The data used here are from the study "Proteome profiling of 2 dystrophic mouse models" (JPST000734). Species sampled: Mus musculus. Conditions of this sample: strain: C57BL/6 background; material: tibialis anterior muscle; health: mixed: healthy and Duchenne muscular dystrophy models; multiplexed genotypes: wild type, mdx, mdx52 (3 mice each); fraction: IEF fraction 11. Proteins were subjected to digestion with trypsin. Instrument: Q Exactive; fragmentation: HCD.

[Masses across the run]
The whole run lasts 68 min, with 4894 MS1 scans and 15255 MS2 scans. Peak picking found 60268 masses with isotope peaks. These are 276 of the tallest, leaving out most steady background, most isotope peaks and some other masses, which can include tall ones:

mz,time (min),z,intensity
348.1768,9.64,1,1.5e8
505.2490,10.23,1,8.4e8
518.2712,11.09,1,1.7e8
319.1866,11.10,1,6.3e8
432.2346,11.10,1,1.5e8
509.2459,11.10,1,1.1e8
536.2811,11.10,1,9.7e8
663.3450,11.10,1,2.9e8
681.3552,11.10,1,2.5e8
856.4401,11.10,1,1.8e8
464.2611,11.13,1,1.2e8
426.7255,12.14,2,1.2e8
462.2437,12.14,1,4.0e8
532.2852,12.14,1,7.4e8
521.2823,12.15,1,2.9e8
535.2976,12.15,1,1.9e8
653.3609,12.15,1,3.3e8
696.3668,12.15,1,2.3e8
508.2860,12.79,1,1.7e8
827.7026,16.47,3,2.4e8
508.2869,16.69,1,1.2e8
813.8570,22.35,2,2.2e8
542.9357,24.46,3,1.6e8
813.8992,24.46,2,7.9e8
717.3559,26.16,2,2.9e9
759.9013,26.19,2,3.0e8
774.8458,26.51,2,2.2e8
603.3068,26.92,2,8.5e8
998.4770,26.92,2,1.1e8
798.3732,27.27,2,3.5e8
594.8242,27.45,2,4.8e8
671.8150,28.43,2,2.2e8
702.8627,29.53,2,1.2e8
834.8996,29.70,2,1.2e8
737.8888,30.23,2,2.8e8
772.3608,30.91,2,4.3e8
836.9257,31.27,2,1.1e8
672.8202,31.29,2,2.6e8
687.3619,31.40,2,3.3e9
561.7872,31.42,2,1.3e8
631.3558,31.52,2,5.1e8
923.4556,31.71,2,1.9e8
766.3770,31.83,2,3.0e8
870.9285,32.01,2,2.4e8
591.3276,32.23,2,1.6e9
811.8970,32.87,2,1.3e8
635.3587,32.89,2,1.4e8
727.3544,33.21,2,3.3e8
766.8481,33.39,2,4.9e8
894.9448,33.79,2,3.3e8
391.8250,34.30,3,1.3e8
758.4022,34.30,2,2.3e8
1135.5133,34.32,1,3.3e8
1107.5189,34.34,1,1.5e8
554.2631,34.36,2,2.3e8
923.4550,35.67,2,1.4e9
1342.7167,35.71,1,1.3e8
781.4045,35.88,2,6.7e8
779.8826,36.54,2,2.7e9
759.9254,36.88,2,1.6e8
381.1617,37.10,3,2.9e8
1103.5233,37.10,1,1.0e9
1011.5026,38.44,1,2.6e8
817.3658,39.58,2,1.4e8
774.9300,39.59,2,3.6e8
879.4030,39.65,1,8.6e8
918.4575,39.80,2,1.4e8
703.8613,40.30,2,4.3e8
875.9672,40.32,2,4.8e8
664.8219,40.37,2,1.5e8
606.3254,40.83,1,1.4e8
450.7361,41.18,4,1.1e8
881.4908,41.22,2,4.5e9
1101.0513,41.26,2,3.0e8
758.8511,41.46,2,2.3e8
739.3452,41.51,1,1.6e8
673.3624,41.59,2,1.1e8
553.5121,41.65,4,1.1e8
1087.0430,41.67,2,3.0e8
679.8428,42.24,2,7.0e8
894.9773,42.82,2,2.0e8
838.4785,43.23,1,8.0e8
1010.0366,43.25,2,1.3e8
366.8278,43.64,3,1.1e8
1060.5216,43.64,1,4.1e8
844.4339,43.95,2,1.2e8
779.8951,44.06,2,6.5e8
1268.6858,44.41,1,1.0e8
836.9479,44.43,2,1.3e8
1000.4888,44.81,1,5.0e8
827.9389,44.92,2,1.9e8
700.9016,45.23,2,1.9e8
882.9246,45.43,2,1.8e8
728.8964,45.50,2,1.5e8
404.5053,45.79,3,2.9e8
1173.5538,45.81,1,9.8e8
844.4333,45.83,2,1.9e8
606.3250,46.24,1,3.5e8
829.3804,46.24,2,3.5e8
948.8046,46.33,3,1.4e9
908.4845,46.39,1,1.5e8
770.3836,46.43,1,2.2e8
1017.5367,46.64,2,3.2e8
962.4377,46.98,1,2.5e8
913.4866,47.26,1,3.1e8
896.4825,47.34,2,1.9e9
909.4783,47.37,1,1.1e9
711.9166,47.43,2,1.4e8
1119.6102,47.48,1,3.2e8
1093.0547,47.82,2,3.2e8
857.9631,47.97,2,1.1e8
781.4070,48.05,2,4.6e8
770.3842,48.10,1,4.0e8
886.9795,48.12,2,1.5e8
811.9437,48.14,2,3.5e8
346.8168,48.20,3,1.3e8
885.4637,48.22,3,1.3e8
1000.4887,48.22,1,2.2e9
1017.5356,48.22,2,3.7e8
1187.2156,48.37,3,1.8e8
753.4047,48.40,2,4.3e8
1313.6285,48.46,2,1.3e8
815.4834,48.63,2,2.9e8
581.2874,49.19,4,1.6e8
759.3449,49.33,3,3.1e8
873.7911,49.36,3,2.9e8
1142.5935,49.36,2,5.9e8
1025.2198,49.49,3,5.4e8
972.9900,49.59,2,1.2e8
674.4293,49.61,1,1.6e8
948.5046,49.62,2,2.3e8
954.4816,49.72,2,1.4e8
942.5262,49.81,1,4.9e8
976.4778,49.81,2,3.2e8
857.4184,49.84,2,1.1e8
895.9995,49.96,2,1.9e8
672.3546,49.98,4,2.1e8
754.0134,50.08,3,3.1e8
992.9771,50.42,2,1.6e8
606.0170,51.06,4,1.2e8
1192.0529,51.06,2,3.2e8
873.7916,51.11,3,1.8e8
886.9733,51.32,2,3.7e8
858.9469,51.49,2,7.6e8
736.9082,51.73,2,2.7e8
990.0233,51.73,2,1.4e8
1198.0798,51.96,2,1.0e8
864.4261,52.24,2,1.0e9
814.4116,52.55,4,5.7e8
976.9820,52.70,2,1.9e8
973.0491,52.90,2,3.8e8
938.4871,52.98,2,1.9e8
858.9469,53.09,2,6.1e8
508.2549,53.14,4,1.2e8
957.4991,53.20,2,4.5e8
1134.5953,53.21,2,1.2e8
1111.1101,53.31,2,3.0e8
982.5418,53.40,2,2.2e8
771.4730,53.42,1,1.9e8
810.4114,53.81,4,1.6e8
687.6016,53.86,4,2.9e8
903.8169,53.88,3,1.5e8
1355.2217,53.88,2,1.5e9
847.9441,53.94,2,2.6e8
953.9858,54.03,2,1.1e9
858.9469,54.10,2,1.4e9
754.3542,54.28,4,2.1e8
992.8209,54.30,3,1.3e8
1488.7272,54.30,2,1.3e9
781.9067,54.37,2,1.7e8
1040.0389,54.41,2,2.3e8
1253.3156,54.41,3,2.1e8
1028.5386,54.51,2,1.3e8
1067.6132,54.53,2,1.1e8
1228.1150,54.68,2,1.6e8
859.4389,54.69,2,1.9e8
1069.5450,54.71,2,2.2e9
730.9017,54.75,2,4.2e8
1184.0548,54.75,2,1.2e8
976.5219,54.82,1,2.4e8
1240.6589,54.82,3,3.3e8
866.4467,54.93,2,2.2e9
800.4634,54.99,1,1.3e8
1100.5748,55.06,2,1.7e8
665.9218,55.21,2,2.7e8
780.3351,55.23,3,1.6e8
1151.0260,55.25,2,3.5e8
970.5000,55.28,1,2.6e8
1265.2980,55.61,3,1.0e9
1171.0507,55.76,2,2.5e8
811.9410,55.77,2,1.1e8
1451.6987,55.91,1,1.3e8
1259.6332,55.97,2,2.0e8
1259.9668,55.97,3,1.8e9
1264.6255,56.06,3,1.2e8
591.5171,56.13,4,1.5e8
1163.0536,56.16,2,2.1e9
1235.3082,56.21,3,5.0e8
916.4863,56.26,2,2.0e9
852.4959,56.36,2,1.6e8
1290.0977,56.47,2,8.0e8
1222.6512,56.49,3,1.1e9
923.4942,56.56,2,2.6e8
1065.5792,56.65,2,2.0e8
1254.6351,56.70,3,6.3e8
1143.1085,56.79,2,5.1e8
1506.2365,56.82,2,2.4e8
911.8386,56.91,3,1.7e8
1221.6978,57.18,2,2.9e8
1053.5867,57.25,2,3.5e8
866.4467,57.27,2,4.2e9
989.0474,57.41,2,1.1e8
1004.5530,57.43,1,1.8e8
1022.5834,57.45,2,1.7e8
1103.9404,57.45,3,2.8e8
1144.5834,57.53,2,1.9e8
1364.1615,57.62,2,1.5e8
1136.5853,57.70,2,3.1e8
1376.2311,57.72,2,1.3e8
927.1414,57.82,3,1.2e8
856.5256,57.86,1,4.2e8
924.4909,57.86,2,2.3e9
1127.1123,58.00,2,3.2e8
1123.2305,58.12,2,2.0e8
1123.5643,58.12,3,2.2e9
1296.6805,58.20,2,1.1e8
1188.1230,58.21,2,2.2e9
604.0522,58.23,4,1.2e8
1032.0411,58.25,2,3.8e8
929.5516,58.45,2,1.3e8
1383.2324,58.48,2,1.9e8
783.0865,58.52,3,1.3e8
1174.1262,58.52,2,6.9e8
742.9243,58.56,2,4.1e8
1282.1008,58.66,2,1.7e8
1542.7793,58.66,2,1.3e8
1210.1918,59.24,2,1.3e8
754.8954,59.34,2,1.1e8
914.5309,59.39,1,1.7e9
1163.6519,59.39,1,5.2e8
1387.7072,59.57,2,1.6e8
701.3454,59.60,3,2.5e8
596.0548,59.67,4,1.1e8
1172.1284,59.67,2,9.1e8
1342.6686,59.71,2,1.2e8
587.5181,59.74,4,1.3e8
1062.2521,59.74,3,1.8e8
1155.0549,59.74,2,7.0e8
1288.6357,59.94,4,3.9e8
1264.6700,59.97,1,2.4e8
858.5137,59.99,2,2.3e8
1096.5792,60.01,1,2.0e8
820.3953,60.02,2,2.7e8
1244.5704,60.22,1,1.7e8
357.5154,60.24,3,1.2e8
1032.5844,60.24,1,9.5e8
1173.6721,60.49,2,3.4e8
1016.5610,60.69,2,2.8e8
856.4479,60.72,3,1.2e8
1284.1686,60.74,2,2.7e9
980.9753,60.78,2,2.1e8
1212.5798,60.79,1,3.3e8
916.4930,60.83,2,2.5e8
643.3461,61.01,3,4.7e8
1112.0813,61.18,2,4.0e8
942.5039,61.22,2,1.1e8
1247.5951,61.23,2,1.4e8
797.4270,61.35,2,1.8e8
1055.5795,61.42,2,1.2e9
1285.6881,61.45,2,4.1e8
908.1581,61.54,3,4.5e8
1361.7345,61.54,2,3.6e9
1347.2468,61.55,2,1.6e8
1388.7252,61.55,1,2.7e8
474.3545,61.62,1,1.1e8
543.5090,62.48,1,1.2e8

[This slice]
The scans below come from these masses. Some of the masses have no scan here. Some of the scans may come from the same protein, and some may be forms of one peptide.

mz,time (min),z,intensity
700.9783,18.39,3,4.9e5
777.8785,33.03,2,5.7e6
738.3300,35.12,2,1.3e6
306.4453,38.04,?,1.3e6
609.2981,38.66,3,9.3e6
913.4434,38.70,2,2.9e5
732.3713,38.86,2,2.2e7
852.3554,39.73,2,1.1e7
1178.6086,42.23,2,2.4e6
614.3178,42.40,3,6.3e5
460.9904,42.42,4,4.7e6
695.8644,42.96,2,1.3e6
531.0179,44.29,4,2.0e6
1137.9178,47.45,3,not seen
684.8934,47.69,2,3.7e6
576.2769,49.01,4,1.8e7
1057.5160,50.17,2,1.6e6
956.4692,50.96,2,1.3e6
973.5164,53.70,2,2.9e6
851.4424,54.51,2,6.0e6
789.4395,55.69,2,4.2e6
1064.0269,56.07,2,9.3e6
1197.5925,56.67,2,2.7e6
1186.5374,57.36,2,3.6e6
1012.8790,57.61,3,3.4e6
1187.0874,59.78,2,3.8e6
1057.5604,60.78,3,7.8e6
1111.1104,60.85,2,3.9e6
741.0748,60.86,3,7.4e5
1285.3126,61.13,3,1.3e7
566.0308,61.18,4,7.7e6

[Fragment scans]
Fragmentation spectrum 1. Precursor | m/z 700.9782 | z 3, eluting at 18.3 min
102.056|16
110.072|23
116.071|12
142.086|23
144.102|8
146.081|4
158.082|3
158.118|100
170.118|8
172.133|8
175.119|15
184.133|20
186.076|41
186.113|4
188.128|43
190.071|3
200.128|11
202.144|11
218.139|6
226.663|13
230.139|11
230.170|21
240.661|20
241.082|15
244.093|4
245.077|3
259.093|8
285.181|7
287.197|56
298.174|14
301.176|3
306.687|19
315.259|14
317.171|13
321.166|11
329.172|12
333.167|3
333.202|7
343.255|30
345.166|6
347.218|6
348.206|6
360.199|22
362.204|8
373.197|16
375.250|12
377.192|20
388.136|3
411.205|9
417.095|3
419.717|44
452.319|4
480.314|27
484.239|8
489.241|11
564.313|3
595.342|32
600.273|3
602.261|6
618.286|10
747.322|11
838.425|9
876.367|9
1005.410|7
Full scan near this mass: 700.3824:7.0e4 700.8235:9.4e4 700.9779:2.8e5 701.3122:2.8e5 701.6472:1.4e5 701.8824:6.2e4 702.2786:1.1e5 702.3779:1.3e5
Fragment ions:
ion	m/z
y1	175.119
y3	360.199
y4	489.241
y5	618.286
y6	747.322
y7	876.367
y8	1005.410
b1	343.255
b2	480.314
b2^2	240.661
b3	595.342
b3^2	298.174
b4^2	362.204
b5	838.425
b5^2	419.717
b6^2	484.239
y5-18	600.273
b5-17^2	411.205
a1	315.259
a2	452.319
internal-EEE	388.136
immonium E	102.056
immonium H	110.072
cleaved tag	230.170
Top hit: [TMT6plex]-IHDQDEEEEEEEGQR
Match confidence: very high
Protein: NSFL1 cofactor p47 (Nsfl1c, Q9CZ44)

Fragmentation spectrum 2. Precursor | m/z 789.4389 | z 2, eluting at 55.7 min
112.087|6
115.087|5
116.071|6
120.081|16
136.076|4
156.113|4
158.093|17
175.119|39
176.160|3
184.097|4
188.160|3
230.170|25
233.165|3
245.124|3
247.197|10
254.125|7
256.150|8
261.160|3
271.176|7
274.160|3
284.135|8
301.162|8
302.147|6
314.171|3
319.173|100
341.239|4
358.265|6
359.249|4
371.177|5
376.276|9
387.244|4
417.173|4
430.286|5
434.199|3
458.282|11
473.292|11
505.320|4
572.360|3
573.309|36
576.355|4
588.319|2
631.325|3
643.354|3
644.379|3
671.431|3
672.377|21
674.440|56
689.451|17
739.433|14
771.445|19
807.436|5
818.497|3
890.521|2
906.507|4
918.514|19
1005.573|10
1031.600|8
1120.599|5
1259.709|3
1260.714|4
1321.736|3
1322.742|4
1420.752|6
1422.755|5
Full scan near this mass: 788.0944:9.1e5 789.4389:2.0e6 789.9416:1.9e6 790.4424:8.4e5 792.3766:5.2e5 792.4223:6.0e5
Fragment ions:
ion	m/z
y1	175.119
y3	319.173
y4	434.199
y7	807.436
y8	906.507
y9	1005.573
y10	1120.599
b1	458.282
b2	573.309
b3	672.377
b4	771.445
b5	918.514
b6	1031.600
b8	1259.709
y1-17	158.093
y2-17	245.124
y3-18	301.162
y3-17	302.147
y4-17	417.173
a1	430.286
a3	644.379
a5	890.521
internal-FL-28	233.165
internal-FL	261.160
internal-DVV	314.171
immonium R-17	112.087
immonium F	120.081
cleaved tag	230.170
b8 13C	1260.714
Top hit: [TMT6plex]-K[Succinyl]DVVFLIDGSR
Match confidence: high
Protein: Collagen alpha-3(VI) chain (Col6a3, E9PWQ3)

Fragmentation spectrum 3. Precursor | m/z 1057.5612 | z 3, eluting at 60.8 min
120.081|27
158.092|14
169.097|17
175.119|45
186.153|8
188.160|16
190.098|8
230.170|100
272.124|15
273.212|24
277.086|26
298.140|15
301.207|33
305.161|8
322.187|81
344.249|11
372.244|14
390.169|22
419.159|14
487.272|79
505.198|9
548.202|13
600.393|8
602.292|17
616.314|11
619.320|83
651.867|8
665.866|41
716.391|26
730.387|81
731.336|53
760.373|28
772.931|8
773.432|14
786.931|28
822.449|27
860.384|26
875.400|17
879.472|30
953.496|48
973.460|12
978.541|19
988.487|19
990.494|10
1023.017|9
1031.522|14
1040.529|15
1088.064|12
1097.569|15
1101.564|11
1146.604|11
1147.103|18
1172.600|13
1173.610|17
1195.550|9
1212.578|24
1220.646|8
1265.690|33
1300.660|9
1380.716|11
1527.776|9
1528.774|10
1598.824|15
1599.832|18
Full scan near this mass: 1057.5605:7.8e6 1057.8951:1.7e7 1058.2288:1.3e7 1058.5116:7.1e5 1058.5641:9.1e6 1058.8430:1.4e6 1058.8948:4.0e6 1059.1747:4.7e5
Fragment ions:
ion	m/z
y1	175.119
y2	322.187
y5	619.320
y7	879.472
y8	978.541
y11	1265.690
y12	1380.716
y13	1527.776
y14	1598.824
b1	301.207
b2	372.244
b3	487.272
b4	616.314
b5	731.336
b6	860.384
b7	973.460
b8^2	665.866
b9^2	730.387
b10^2	786.931
b11^2	822.449
b13^2	953.496
b15^2	1040.529
b17^2	1146.604
y1-17	158.092
y2-17	305.161
y5-17	602.292
b15-18^2	1031.522
b16-18^2	1088.064
a1	273.212
a2	344.249
internal-PA	169.097
internal-PAE	298.140
internal-ELK[TMT6plex]	600.393
immonium F	120.081
cleaved tag	230.170
b17^2 13C	1147.103
y13 13C	1528.774
y14 13C	1599.832
Top hit: [TMT6plex]-AADEDELK[TMT6plex]EIAFDSSLVFIPAEFR
Match confidence: very high
Protein: Collagen alpha-3(VI) chain (Col6a3, E9PWQ3)

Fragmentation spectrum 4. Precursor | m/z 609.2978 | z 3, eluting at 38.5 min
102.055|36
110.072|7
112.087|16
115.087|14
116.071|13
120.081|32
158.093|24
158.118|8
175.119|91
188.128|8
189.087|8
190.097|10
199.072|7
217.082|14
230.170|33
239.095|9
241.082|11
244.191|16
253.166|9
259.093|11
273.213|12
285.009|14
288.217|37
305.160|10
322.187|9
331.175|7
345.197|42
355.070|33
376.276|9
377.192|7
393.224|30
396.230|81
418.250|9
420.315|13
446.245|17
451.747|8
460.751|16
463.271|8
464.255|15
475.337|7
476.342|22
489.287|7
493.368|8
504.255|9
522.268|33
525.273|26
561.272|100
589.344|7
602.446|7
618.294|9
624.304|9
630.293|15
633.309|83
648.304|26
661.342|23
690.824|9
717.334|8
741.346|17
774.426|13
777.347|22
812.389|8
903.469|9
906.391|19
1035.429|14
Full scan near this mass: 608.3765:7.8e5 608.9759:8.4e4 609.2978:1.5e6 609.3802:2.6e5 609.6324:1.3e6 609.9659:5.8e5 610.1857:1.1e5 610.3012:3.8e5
Fragment ions:
ion	m/z
y1	175.119
y2	322.187
y3	393.224
y4	522.268
y6^2	396.230
y7^2	460.751
y8^2	525.273
y10^2	633.309
y11^2	690.824
y12^2	741.346
b1	345.197
b2	446.245
b3	561.272
b4	648.304
b5	777.347
b6	906.391
b7	1035.429
b10^2	717.334
y1-17	158.093
y2-17	305.160
y4-18	504.255
y5-17	661.342
y5-17^2	331.175
y6-17	774.426
y7-17	903.469
y7-18^2	451.747
y10-18^2	624.304
b4-18	630.293
a2	418.250
internal-TD-28	189.087
internal-TD-18	199.072
internal-TD	217.082
internal-EE-18	241.082
internal-EE	259.093
immonium E	102.055
immonium R-17	112.087
immonium F	120.081
cleaved tag	230.170
Top hit: [TMT6plex]-DTDSEEEIREAFR
Match confidence: very high
Protein: Calmodulin-1 (Calm1, P0DP26) (or a close relative)

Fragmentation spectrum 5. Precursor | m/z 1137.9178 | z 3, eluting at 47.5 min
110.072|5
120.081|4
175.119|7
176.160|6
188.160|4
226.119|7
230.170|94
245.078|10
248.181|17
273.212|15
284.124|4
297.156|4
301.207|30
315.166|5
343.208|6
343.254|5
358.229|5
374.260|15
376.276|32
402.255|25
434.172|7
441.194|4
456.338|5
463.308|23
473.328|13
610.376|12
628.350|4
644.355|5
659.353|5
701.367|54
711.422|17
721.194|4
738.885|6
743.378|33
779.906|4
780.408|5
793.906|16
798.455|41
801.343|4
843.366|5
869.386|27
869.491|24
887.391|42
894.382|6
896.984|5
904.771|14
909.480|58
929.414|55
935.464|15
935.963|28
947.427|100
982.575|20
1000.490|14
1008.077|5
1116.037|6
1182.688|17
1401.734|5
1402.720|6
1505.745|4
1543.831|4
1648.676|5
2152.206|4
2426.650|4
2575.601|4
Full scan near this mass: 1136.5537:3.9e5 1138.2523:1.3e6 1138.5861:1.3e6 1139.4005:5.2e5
Fragment ions:
ion	m/z
y1	376.276
y2	463.308
y3	610.376
y4	711.422
y5	798.455
y6	869.491
y7	982.575
y9	1182.688
y25^2	1505.745
b1	301.207
b2	402.255
b4	628.350
b5	743.378
b9	1401.734
b9^2	701.367
b11^2	793.906
b14^2	935.464
a1	273.212
a2	374.260
internal-PAD	284.124
internal-QPA	297.156
internal-EDK[TMT6plex]G	659.353
immonium F	120.081
cleaved tag	230.170
b14^2 13C	935.963
Top hit: [TMT6plex]-ATPEDK[TMT6plex]GEDGQPADTGSDSILASTFSK[TMT6plex]
Match confidence: very high
Protein: tRNA (guanine-N(7)-)-methyltransferase non-catalytic subunit WDR4 (Wdr4, Q9EP82)

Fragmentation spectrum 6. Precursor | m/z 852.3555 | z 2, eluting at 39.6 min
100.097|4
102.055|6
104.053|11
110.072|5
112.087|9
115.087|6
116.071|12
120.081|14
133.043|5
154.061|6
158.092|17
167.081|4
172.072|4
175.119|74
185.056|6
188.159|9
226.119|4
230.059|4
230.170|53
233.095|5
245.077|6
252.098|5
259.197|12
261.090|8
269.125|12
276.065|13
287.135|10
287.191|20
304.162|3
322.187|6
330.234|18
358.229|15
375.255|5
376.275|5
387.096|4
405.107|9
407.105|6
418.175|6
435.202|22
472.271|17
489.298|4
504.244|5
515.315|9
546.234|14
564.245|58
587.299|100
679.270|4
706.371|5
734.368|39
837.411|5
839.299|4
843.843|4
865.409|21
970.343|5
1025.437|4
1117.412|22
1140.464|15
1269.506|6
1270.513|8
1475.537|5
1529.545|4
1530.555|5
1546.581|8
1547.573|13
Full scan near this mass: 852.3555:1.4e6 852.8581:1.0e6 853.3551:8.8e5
Fragment ions:
ion	m/z
y1	175.119
y2	304.162
y3	435.202
y4	564.245
y5	679.270
y6	839.299
y7	970.343
y8	1117.412
b1	287.191
b2	358.229
b3	472.271
b4	587.299
b5	734.368
b6	865.409
b7	1025.437
b8	1140.464
b9	1269.506
y1-17	158.092
y2-17	287.135
y3-17	418.175
y4-18	546.234
a1	259.197
a2	330.234
a5	706.371
a6	837.411
p-17^2	843.843
internal-EM-28	233.095
internal-DE	245.077
internal-EM	261.090
internal-C[Carbamidomethyl]D	276.065
internal-C[Carbamidomethyl]DE-18	387.096
internal-C[Carbamidomethyl]DE	405.107
internal-MC[Carbamidomethyl]D	407.105
immonium E	102.055
immonium M	104.053
immonium R-17	112.087
immonium F	120.081
immonium C(cam)	133.043
cleaved tag	230.170
b9 13C	1270.513
Top hit: [TMT6plex]-GANDFMC[Carbamidomethyl]DEMER
Match confidence: very high
Protein: T-complex protein 1 subunit alpha (Tcp1, P11983)

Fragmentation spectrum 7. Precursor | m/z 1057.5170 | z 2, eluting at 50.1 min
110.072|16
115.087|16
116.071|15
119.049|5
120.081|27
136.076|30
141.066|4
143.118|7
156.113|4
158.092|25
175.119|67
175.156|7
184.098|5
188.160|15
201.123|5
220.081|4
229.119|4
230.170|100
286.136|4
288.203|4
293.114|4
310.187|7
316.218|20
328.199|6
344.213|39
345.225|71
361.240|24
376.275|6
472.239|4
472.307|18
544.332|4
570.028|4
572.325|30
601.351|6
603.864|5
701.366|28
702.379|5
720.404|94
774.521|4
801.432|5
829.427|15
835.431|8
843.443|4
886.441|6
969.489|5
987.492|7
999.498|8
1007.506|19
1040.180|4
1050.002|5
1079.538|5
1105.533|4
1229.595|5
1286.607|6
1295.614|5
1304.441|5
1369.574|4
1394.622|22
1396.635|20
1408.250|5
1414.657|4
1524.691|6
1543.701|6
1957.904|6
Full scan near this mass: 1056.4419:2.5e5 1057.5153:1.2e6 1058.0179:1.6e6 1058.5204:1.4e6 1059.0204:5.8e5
Fragment ions:
ion	m/z
y1	175.119
y2	288.203
y3	345.225
y6	720.404
y7	835.431
b1	344.213
b2	572.325
b3	701.366
b4	829.427
b5	886.441
b6	987.492
b9	1394.622
y1-17	158.092
y3-17	328.199
y12-17	1396.635
b6-18	969.489
a1	316.218
a2	544.332
a4	801.432
internal-VE-28	201.123
internal-VE	229.119
internal-YE	293.114
immonium F	120.081
immonium Y	136.076
cleaved tag	230.170
Top hit: [TMT6plex]-NK[Succinyl]EQGTYEDFVEGLR
Match confidence: high
Protein: Myosin light chain 4 (Myl4, P09541)

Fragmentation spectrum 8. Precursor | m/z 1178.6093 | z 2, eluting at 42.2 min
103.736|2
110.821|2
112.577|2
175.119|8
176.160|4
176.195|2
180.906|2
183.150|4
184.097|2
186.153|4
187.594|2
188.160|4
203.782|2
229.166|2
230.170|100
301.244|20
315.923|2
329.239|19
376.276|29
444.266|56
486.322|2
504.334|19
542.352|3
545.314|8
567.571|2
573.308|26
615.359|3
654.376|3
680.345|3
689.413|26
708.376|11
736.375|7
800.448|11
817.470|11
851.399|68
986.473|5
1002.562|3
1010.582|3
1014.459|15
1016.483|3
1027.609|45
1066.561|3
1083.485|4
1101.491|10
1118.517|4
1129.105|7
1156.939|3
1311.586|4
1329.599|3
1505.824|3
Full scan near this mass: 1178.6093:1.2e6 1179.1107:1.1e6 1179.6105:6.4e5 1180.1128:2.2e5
Fragment ions:
ion	m/z
y1	376.276
y2	504.334
y4	689.413
y5	817.470
y7	1027.609
y10	1505.824
b1	329.239
b2	444.266
b3	573.308
b4	736.375
b5	851.399
b6	1014.459
b7	1101.491
b8	1329.599
y2-18	486.322
y5-17	800.448
y7-17	1010.582
b7-18	1083.485
b8-18	1311.586
a1	301.244
a3	545.314
a4	708.376
a6	986.473
cleaved tag	230.170
Top hit: [TMT6plex]-VDEYDYSK[Succinyl]PIQGQQK[TMT6plex]
Match confidence: high
Protein: Succinate dehydrogenase [ubiquinone] flavoprotein subunit, mitochondrial (Sdha, Q8K2B3)

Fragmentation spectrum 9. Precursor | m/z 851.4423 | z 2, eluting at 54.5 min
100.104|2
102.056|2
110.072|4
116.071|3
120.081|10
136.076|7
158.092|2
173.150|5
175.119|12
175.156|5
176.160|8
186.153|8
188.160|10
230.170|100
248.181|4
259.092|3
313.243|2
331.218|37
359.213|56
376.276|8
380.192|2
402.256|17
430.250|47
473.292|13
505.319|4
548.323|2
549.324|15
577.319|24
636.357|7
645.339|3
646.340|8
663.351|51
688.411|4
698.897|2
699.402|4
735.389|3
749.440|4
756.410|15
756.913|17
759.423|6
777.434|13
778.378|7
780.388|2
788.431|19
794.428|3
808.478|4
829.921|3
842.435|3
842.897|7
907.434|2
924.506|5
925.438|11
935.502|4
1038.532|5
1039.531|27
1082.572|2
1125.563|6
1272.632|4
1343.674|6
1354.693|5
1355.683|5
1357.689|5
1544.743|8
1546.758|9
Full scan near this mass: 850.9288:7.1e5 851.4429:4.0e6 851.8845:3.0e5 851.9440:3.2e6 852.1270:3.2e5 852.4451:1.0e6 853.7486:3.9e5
Fragment ions:
ion	m/z
y4	663.351
y5	778.378
y6	925.438
y7	1038.532
y8	1125.563
y9	1272.632
y10	1343.674
b1	359.213
b2	430.250
b3	577.319
b5	777.434
b6	924.506
b7	1039.531
b8^2	698.897
b9^2	756.410
y4-18	645.339
y6-18	907.434
b4-18	646.340
b5-18	759.423
a1	331.218
a2	402.256
a3	549.324
a5	749.440
p-18^2	842.435
internal-DK[TMT6plex]	473.292
internal-FDK[TMT6plex]D	735.389
immonium E	102.056
immonium F	120.081
cleaved tag	230.170
b9^2 13C	756.913
Top hit: [TMT6plex]-EAFSLFDK[TMT6plex]DGD
Match confidence: very high
Protein: Calmodulin-1 (Calm1, P0DP26) (or a close relative)

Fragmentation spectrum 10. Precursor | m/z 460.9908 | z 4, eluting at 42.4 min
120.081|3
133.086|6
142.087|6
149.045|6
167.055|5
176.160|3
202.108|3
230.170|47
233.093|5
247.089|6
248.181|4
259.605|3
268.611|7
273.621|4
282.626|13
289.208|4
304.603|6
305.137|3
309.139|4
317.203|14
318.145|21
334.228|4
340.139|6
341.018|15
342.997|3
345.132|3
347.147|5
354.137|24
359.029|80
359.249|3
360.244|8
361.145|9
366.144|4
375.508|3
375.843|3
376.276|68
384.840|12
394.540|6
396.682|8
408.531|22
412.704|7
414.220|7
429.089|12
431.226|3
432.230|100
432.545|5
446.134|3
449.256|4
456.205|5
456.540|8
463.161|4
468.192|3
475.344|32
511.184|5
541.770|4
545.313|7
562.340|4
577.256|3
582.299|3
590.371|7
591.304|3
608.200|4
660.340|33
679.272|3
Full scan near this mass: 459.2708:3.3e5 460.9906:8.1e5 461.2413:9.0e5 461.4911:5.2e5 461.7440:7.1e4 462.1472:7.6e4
Fragment ions:
ion	m/z
y1	376.276
y2	475.344
y8^2	541.770
y9^2	591.304
b1	317.203
b2	432.230
b3	545.313
b4	660.340
y1-17	359.249
y5-17^2	412.704
y9-18^2	582.299
b2-18	414.220
a1	289.208
cleaved tag	230.170
Top hit: [TMT6plex]-SDIDVSGPNVDVK[TMT6plex] with a calcium ion in place of two protons (+37.947 Da) (unlocalised)
Match confidence: high
Protein: AHNAK nucleoprotein (Ahnak, E9Q616)

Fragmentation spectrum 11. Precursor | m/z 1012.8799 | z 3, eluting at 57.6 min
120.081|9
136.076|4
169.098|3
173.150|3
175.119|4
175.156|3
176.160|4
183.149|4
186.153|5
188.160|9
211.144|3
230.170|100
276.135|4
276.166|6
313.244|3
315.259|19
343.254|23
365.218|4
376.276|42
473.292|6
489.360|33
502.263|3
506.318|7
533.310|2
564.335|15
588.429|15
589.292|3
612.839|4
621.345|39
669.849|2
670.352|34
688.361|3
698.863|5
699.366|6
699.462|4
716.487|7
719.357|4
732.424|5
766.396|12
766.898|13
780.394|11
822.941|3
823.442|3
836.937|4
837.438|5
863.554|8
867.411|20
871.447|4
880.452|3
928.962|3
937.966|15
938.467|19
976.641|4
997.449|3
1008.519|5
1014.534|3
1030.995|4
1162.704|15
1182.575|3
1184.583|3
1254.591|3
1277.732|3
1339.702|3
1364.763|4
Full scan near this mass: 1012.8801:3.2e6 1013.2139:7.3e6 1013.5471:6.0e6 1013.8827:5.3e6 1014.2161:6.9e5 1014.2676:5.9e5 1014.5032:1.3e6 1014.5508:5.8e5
Fragment ions:
ion	m/z
y1	376.276
y2	489.360
y3	588.429
y4	716.487
y5	863.554
y6	976.641
y8	1162.704
y9	1277.732
y10	1364.763
b1	343.254
b2	506.318
b3	621.345
b5	867.411
b6^2	612.839
b7	1339.702
b7^2	670.352
b8^2	698.863
b9^2	780.394
b10^2	836.937
b11^2	880.452
b12^2	937.966
b14^2	1030.995
y4-17	699.462
b11-18^2	871.447
b12-18^2	928.962
a1	315.259
internal-FQ	276.135
internal-DK[TMT6plex]	473.292
internal-DMDK[TMT6plex]	719.357
immonium F	120.081
immonium Y	136.076
cleaved tag	230.170
b8^2 13C	699.366
b10^2 13C	837.438
b12^2 13C	938.467
Top hit: [TMT6plex]-IYDMDK[TMT6plex]DGYISN[Deamidated]GELFQVLK[TMT6plex]
Match confidence: very high
Protein: Calcineurin subunit B type 1 (Ppp3r1, Q63810)

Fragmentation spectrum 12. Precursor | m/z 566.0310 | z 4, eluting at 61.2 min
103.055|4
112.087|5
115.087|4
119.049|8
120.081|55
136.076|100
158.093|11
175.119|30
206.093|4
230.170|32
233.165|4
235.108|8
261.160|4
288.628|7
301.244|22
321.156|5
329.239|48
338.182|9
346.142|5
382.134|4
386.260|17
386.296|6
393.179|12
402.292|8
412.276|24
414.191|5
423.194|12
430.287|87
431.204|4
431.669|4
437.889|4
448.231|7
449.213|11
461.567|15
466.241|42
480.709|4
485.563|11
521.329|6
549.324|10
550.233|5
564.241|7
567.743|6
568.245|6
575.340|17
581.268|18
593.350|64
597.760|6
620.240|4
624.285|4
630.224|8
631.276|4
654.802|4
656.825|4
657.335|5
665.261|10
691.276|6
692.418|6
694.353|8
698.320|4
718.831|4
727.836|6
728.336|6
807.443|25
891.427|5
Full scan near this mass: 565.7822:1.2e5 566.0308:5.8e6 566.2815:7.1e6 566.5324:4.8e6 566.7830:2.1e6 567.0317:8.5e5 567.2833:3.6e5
Fragment ions:
ion	m/z
y1	175.119
y2	338.182
y3	466.241
y4	581.268
y5	694.353
y7^2	480.709
y9^2	597.760
y11^2	727.836
b1	329.239
b2	430.287
b3	593.350
b4	692.418
b5	807.443
y1-17	158.093
y2-17	321.156
y3-18	448.231
y3-17	449.213
y4-17	564.241
y11-18^2	718.831
b2-18	412.276
b3-18	575.340
a1	301.244
a2	402.292
internal-FL-28	233.165
internal-AY	235.108
internal-FL	261.160
immonium R-17	112.087
immonium F	120.081
immonium Y	136.076
cleaved tag	230.170
y11^2 13C	728.336
Top hit: [TMT6plex]-VTYVDFLAYDILDQYR and a calcium ion in place of two protons (+37.947 Da), position not fixed by the fragments
Match confidence: high
Protein: Glutathione S-transferase Mu 1 (Gstm1, P10649) (or a close relative)

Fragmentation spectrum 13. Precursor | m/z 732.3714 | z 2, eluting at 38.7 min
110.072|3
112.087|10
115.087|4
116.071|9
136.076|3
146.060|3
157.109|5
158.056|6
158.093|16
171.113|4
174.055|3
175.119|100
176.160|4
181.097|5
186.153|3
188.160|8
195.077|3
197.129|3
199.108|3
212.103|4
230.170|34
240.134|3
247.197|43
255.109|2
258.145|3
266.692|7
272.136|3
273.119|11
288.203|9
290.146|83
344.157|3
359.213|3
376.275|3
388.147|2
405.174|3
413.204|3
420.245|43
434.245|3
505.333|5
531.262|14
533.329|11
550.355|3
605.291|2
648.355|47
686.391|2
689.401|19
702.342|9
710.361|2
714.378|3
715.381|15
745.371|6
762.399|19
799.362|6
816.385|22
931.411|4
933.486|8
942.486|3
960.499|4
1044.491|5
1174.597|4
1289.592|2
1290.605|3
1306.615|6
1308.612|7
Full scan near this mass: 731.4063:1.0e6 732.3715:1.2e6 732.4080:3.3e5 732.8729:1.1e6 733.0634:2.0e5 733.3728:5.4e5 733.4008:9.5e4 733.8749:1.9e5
Fragment ions:
ion	m/z
y1	175.119
y2	290.146
y3	405.174
y5	605.291
y6	702.342
y7	816.385
y8	931.411
y9	1044.491
b1	420.245
b2	533.329
b3	648.355
b4	762.399
b6	960.499
b8	1174.597
y1-18	157.109
y1-17	158.093
y2-18	272.136
y2-17	273.119
y3-17	388.147
y7-17	799.362
b4-17	745.371
b6-18	942.486
a2	505.333
internal-PT-28	171.113
internal-PT-18	181.097
internal-PT	199.108
internal-NP	212.103
internal-PTVD	413.204
immonium R-17	112.087
cleaved tag	230.170
Top hit: [TMT6plex]-W[Trp->Kynurenin]IDNPTVDDR
Match confidence: high
Protein: Vinculin (Vcl, Q64727)

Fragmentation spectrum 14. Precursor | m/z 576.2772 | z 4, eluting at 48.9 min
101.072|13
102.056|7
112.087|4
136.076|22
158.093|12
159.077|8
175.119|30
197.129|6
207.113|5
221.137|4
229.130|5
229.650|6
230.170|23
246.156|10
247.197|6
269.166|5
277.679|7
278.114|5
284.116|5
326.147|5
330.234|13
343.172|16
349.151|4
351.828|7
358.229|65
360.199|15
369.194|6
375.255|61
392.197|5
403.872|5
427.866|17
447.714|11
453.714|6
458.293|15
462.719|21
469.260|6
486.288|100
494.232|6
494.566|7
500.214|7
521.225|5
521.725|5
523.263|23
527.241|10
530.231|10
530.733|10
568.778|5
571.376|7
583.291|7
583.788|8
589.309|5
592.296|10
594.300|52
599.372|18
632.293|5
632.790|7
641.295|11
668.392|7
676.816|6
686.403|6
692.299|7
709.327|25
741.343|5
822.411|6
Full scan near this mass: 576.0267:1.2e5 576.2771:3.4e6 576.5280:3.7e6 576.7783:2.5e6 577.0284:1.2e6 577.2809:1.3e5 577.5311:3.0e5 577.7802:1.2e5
Fragment ions: none made
Top hit: unidentified

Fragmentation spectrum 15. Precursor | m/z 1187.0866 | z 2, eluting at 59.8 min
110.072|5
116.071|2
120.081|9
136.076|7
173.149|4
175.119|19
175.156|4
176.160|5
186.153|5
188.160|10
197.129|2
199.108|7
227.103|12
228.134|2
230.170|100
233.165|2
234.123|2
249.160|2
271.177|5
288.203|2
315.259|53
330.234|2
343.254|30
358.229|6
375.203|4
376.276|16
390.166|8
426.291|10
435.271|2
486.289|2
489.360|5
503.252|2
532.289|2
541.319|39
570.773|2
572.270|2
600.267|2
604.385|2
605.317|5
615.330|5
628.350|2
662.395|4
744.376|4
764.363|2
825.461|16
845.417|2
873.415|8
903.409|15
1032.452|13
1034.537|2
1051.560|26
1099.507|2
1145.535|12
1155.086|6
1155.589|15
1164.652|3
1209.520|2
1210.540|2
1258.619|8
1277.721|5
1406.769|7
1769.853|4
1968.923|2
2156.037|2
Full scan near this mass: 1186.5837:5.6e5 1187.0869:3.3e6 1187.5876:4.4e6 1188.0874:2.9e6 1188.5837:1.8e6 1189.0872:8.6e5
Fragment ions:
ion	m/z
y1	175.119
y2	288.203
y3	435.271
y5	662.395
y6	825.461
y8	1051.560
y10	1277.721
y11	1406.769
b1	343.254
b3	605.317
y2-17	271.177
y4-17	532.289
y8-17	1034.537
b2-64	426.291
b3-64	541.319
b4-64	628.350
b6-64	903.409
b7-64	1032.452
b8-64	1145.535
b9-64	1258.619
a1	315.259
p-64^2	1155.086
internal-LNF	375.203
internal-PEY	390.166
internal-IPEY	503.252
internal-PEYLNF	764.363
immonium F	120.081
immonium Y	136.076
cleaved tag	230.170
p-64^2 13C	1155.589
Top hit: [TMT6plex]-IM[Oxidation]DSC[Carbamidomethyl]DELIPEYLNFIR
Match confidence: very high
Protein: Heat shock protein HSP 90-beta (Hsp90ab1, P11499)

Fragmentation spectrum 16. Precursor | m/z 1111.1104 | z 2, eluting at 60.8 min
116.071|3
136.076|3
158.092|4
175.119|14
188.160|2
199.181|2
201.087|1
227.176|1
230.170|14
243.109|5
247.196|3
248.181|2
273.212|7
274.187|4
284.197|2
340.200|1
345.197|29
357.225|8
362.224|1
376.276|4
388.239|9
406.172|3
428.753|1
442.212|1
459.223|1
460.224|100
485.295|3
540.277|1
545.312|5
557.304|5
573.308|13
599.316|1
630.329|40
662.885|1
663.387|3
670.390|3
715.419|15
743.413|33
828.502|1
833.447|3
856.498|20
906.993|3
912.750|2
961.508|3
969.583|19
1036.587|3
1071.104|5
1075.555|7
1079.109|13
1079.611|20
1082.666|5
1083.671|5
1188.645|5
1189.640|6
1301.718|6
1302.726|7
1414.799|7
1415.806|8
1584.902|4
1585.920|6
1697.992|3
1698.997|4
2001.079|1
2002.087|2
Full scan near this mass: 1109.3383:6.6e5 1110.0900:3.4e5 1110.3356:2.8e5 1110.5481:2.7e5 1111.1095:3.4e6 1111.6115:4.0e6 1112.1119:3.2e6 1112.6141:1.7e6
Fragment ions:
ion	m/z
y1	175.119
y2	274.187
b1	345.197
b2	460.224
b3	573.308
b4	630.329
b5	743.413
b6	856.498
b7	969.583
b8	1082.666
y1-17	158.092
y3-64	357.225
y5-64	557.304
y6-64	670.390
y7-64	833.447
y8-64	961.508
y9-64	1075.555
y10-64	1188.645
y11-64	1301.718
y12-64	1414.799
y14-64	1584.902
y15-64	1697.992
b2-18	442.212
a3	545.312
a5	715.419
a6	828.502
p-64^2	1079.109
internal-II-28	199.181
internal-AE	201.087
internal-II	227.176
internal-NQ	243.109
internal-IGI	284.197
internal-NQY	406.172
immonium Y	136.076
cleaved tag	230.170
p-64^2 13C	1079.611
b8 13C	1083.671
y10-64 13C	1189.640
y11-64 13C	1302.726
y12-64 13C	1415.806
y15-64 13C	1698.997
Top hit: [TMT6plex]-DDIGIILINQYIAEM[Oxidation]VR
Match confidence: very high
Protein: V-type proton ATPase subunit F (Atp6v1f, Q9D1K2)

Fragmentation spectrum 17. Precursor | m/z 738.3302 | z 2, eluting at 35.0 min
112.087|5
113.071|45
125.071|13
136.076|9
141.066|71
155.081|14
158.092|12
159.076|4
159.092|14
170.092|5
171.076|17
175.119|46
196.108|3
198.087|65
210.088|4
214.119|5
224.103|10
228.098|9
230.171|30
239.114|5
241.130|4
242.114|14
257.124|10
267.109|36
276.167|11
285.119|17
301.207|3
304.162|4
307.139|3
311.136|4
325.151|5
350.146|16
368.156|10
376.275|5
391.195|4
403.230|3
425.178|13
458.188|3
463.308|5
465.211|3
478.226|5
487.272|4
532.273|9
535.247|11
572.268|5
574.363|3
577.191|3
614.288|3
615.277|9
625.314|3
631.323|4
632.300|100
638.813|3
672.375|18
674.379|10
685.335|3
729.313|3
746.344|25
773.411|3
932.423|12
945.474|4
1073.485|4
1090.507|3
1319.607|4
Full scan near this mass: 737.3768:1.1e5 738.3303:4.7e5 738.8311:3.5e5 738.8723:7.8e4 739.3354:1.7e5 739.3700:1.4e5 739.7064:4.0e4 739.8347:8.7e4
Fragment ions: none made
Top hit: not identified

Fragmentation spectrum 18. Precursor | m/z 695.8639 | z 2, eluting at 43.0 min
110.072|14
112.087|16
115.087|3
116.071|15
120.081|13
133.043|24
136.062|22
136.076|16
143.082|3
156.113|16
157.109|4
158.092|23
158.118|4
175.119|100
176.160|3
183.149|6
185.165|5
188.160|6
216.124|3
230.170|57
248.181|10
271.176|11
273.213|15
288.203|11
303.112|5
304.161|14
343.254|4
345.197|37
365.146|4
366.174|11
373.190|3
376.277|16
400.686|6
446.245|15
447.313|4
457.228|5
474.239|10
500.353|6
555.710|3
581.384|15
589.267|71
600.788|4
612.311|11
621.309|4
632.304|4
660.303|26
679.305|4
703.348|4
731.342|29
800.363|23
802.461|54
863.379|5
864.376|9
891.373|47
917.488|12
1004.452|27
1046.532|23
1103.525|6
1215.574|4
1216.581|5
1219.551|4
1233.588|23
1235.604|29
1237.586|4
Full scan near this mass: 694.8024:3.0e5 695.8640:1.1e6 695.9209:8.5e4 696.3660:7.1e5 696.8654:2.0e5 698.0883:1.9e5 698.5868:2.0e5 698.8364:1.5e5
Fragment ions:
ion	m/z
y1	175.119
y2	288.203
y4	500.353
y7	802.461
y8	917.488
y9	1046.532
b1	345.197
b2	474.239
b3	589.267
b4	660.303
b5	731.342
b6	891.373
b7	1004.452
b8	1103.525
y1-18	157.109
y1-17	158.092
y2-17	271.176
a2	446.245
a5	703.348
a6	863.379
internal-AA-28	115.087
internal-AA	143.082
internal-AAC[Carbamidomethyl]	303.112
internal-C[Carbamidomethyl]LV	373.190
immonium R-17	112.087
immonium C(cam)	133.043
cleaved tag	230.170
Top hit: [TMT6plex]-DEDAAC[Carbamidomethyl]LVLR
Match confidence: very high
Protein: Sialidase-3 (Neu3, Q9JMH7)

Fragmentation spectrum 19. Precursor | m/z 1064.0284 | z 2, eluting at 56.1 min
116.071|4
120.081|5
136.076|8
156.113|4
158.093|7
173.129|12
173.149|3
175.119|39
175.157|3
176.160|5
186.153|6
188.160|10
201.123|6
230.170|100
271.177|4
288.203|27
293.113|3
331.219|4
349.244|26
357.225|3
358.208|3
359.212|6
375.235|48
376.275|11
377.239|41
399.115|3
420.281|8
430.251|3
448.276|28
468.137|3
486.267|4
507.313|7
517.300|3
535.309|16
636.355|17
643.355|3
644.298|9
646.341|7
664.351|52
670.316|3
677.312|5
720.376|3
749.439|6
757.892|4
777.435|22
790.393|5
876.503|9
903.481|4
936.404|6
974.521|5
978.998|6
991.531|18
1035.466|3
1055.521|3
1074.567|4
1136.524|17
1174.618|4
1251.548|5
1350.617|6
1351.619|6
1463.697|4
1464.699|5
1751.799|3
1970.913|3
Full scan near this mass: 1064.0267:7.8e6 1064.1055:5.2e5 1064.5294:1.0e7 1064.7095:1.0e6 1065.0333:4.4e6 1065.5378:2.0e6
Fragment ions:
ion	m/z
y1	175.119
y2	288.203
y3	375.235
y6	644.298
y8	936.404
y9	1035.466
y10	1136.524
y11	1251.548
y12	1350.617
y13	1463.697
b1	377.239
b2	448.276
b3	535.309
b4	664.351
b5	777.435
b6	876.503
b7	991.531
y1-17	158.093
y2-17	271.177
y3-18	357.225
y3-17	358.208
b3-18	517.300
b4-18	646.341
b8-18	1074.567
a1	349.244
a2	420.281
a3	507.313
a4	636.355
a5	749.439
p-17^2	1055.521
internal-TV-28	173.129
internal-TV	201.123
internal-YE	293.113
internal-ED[Dehydrated]GD	399.115
immonium F	120.081
immonium Y	136.076
cleaved tag	230.170
y12 13C	1351.619
y13 13C	1464.699
Top hit: [TMT6plex]-FASEIVDTVYED[Dehydrated]GDSIR
Match confidence: low
Lower-ranked matches: [TMT6plex]-FASEIVDTVYEDGD[Dehydrated]SIR [low]
Protein: Collagen alpha-3(VI) chain (Col6a3, E9PWQ3)

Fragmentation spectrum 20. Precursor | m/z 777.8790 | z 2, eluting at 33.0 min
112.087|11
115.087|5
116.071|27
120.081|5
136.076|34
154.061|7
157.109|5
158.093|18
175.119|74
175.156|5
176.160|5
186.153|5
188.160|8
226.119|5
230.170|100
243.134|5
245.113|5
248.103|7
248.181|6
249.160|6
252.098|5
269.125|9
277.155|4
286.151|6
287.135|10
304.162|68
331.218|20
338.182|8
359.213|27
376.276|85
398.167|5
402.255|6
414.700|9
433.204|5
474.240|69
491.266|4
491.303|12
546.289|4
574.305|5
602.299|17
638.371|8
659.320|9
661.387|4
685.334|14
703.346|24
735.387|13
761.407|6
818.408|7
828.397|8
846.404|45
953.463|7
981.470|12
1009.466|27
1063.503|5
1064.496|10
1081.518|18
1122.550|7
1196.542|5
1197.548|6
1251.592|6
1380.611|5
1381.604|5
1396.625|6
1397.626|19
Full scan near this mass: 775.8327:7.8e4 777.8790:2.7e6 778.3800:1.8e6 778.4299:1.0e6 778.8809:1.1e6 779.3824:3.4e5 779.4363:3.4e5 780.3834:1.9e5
Fragment ions:
ion	m/z
y1	175.119
y2	304.162
y3	433.204
y4	546.289
y7	953.463
y8	1081.518
y9	1196.542
b1	359.213
b2	474.240
b3	602.299
b4	703.346
b5	846.404
b6	1009.466
b7	1122.550
b8	1251.592
y1-18	157.109
y1-17	158.093
y2-18	286.151
y2-17	287.135
y8-18	1063.503
y8-17	1064.496
b4-18	685.334
b5-18	828.397
a1	331.218
a3	574.305
a5	818.408
a6	981.470
internal-LE	243.134
internal-TE[Methyl]	245.113
internal-YL-28	249.160
internal-YL	277.155
immonium R-17	112.087
immonium Y	136.076
cleaved tag	230.170
y9 13C	1197.548
Top hit: [TMT6plex]-EDQTE[Methyl]YLEER
Match confidence: high
Protein: Heat shock protein HSP 90-beta (Hsp90ab1, P11499) (or a close relative)

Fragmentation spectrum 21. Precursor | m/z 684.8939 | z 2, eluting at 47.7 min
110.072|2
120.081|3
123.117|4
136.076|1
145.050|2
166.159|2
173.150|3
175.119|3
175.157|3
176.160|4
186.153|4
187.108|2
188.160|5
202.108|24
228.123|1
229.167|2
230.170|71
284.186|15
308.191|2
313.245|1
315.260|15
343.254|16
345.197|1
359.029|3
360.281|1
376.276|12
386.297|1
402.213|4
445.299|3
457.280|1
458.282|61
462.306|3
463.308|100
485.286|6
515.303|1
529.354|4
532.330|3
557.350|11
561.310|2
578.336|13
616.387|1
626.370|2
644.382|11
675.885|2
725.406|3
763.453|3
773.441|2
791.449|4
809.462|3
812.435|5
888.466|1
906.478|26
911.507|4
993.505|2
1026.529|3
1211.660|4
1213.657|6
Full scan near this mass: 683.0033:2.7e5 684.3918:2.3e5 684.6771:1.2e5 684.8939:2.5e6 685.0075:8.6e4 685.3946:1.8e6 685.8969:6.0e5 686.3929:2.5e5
Fragment ions:
ion	m/z
y1	376.276
y2	463.308
y3	578.336
y4	725.406
y5	812.435
y6	911.507
y7	1026.529
b1	343.254
b2	458.282
b3	557.350
b4	644.382
b5	791.449
b6	906.478
b7	993.505
y2-18	445.299
y3-17	561.310
b4-18	626.370
b5-18	773.441
b6-18	888.466
a1	315.260
a3	529.354
a4	616.387
a5	763.453
p-18^2	675.885
internal-VS	187.108
immonium F	120.081
cleaved tag	230.170
Top hit: [TMT6plex]-IDVSFN[Deamidated]SK[TMT6plex]
Match confidence: very high
Protein: Nidogen-2 (Nid2, O88322)

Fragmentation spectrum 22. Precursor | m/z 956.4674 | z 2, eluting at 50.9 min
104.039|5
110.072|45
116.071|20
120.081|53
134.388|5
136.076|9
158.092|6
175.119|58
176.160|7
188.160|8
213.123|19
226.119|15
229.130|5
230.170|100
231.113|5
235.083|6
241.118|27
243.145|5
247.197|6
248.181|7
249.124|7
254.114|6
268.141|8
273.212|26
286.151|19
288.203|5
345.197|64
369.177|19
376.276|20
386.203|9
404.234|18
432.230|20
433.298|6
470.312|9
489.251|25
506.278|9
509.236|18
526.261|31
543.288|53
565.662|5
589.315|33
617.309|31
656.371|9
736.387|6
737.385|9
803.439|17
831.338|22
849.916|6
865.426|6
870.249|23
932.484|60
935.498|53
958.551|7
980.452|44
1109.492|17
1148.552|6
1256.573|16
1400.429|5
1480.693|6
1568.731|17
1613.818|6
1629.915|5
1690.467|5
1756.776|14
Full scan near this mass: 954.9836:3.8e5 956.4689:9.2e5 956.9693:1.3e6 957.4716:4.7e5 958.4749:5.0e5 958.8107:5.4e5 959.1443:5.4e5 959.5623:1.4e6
Fragment ions:
ion	m/z
y1	175.119
y4	543.288
y5	656.371
y6	803.439
y7	932.484
y9	1148.552
y12	1480.693
b1	345.197
b2	432.230
b3	489.251
b4	617.309
b6	865.426
b7	980.452
b8	1109.492
b9	1256.573
y1-17	158.092
y2-17	286.151
y4-17	526.261
a2	404.234
a4	589.315
internal-PE[Methyl]-28	213.123
internal-FT-18	231.113
internal-PE[Methyl]	241.118
internal-FT	249.124
internal-PE[Methyl]Q	369.177
immonium F	120.081
cleaved tag	230.170
Top hit: [TMT6plex]-DSGQFTDEFLPE[Methyl]QR
Match confidence: high
Protein: Nidogen-2 (Nid2, O88322)

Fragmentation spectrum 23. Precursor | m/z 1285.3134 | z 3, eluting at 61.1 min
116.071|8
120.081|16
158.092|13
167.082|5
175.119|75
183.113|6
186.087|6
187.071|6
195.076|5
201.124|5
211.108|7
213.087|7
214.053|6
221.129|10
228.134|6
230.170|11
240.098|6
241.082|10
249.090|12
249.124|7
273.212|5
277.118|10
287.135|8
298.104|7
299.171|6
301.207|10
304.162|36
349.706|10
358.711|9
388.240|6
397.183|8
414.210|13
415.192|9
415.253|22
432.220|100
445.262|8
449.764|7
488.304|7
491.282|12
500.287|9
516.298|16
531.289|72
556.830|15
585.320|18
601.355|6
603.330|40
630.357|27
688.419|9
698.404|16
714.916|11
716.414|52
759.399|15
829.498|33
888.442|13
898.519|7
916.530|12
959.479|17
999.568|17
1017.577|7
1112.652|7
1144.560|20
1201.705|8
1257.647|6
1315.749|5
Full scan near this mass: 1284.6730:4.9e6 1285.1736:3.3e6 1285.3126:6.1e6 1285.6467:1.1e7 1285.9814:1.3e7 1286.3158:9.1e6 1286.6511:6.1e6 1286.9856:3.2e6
Fragment ions:
ion	m/z
y1	175.119
y2	304.162
y3	432.220
y4	531.289
y5	630.357
y6	759.399
y7	888.442
y8	959.479
y10	1144.560
y11	1257.647
b1	301.207
b2	388.240
b3	445.262
b4	516.298
b5	603.330
b6	716.414
b7	829.498
b8	916.530
b9	1017.577
b11	1201.705
b12	1315.749
y1-17	158.092
y2-17	287.135
y3-18	414.210
y3-17	415.192
b5-18	585.320
b6-18	698.404
b8-18	898.519
b9-18	999.568
b10-18	1112.652
a1	273.212
a4	488.304
a6	688.419
internal-SI-18	183.113
internal-AN	186.087
internal-EG	187.071
internal-SI	201.124
internal-TF-28	221.129
internal-NL	228.134
internal-TM[Oxidation]	249.090
internal-TF	249.124
internal-FE	277.118
internal-LAN	299.171
internal-ILST	415.253
immonium F	120.081
cleaved tag	230.170
Top hit: [TMT6plex]-ASGASILSTLANLEGEETFEVTM[Oxidation]LGQAEEVVQER
Match confidence: very high
Protein: T-complex protein 1 subunit alpha (Tcp1, P11983)

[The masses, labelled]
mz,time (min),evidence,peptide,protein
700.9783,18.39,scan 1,[TMT6plex]-IHDQDEEEEEEEGQR,Nsfl1c
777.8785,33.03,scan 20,[TMT6plex]-EDQTE[Methyl]YLEER,Hsp90ab1 (or a close relative)
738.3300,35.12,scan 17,unassigned,-
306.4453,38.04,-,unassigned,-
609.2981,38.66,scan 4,[TMT6plex]-DTDSEEEIREAFR,Calm1 (or a close relative)
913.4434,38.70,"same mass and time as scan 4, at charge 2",[TMT6plex]-DTDSEEEIREAFR,Calm1 (or a close relative)
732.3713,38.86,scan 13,[TMT6plex]-W[Trp->Kynurenin]IDNPTVDDR,Vcl
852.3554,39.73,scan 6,[TMT6plex]-GANDFMC[Carbamidomethyl]DEMER,Tcp1
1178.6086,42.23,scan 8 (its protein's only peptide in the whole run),[TMT6plex]-VDEYDYSK[Succinyl]PIQGQQK[TMT6plex],Sdha (rests on one peptide)
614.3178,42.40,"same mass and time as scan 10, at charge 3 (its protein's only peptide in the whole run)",[TMT6plex]-SDIDVSGPNVDVK[TMT6plex] with a calcium ion in place of two protons (+37.947 Da); the site is not settled,Ahnak (rests on one peptide)
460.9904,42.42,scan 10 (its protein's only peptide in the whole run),"[TMT6plex]-SDIDVSGPNVDVK[TMT6plex], carrying a calcium ion in place of two protons (+37.947 Da) at an undetermined site",Ahnak (rests on one peptide)
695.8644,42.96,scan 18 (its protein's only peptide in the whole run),[TMT6plex]-DEDAAC[Carbamidomethyl]LVLR,Neu3 (rests on one peptide)
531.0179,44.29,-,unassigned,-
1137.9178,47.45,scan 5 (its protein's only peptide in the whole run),[TMT6plex]-ATPEDK[TMT6plex]GEDGQPADTGSDSILASTFSK[TMT6plex],Wdr4 (rests on one peptide)
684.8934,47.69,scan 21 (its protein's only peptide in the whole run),[TMT6plex]-IDVSFN[Deamidated]SK[TMT6plex],Nid2 (rests on one peptide)
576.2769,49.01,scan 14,unassigned,-
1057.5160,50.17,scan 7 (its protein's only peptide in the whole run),[TMT6plex]-NK[Succinyl]EQGTYEDFVEGLR,Myl4 (rests on one peptide)
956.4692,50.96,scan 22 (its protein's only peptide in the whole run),[TMT6plex]-DSGQFTDEFLPE[Methyl]QR,Nid2 (rests on one peptide)
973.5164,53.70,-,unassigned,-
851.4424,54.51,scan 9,[TMT6plex]-EAFSLFDK[TMT6plex]DGD,Calm1 (or a close relative)
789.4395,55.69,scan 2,[TMT6plex]-K[Succinyl]DVVFLIDGSR,Col6a3
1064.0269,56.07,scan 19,[TMT6plex]-FASEIVDTVYED[Dehydrated]GDSIR (site uncertain),Col6a3
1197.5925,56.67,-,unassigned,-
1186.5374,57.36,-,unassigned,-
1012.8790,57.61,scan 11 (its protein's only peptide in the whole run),[TMT6plex]-IYDMDK[TMT6plex]DGYISN[Deamidated]GELFQVLK[TMT6plex],Ppp3r1 (rests on one peptide)
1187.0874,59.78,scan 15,[TMT6plex]-IM[Oxidation]DSC[Carbamidomethyl]DELIPEYLNFIR,Hsp90ab1
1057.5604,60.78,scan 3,[TMT6plex]-AADEDELK[TMT6plex]EIAFDSSLVFIPAEFR,Col6a3
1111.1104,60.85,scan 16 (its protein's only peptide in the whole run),[TMT6plex]-DDIGIILINQYIAEM[Oxidation]VR,Atp6v1f (rests on one peptide)
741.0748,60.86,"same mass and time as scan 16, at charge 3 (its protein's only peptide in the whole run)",[TMT6plex]-DDIGIILINQYIAEM[Oxidation]VR,Atp6v1f (rests on one peptide)
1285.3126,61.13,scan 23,[TMT6plex]-ASGASILSTLANLEGEETFEVTM[Oxidation]LGQAEEVVQER,Tcp1
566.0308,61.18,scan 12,[TMT6plex]-VTYVDFLAYDILDQYR with a calcium ion in place of two protons (+37.947 Da) (unlocalised),Gstm1 (or a close relative)

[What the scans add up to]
- Scans 2, 3 and 19: 3 peptides of Collagen alpha-3(VI) chain (Col6a3, E9PWQ3). These scans cover residues 585-608, 1229-1239 and 1658-1674 of its 3284 residues.
- Scans 4 and 9: 2 peptides of Calmodulin-1 (Calm1, P0DP26). These scans cover residues 15-25 and 79-91 of its 149 residues. Each could also come from a close relative.
- Scans 6 and 23: 2 peptides of T-complex protein 1 subunit alpha (Tcp1, P11983). These scans cover residues 322-355 and 379-390 of its 556 residues.
- Scans 15 and 20: 2 peptides of Heat shock protein HSP 90-beta (Hsp90ab1, P11499). These scans cover residues 187-196 and 362-378 of its 724 residues. 1 of the peptides could also come from a close relative.
- Scans 21 and 22: 2 peptides of Nidogen-2 (Nid2, O88322). These scans cover residues 342-349 and 1372-1385 of its 1403 residues.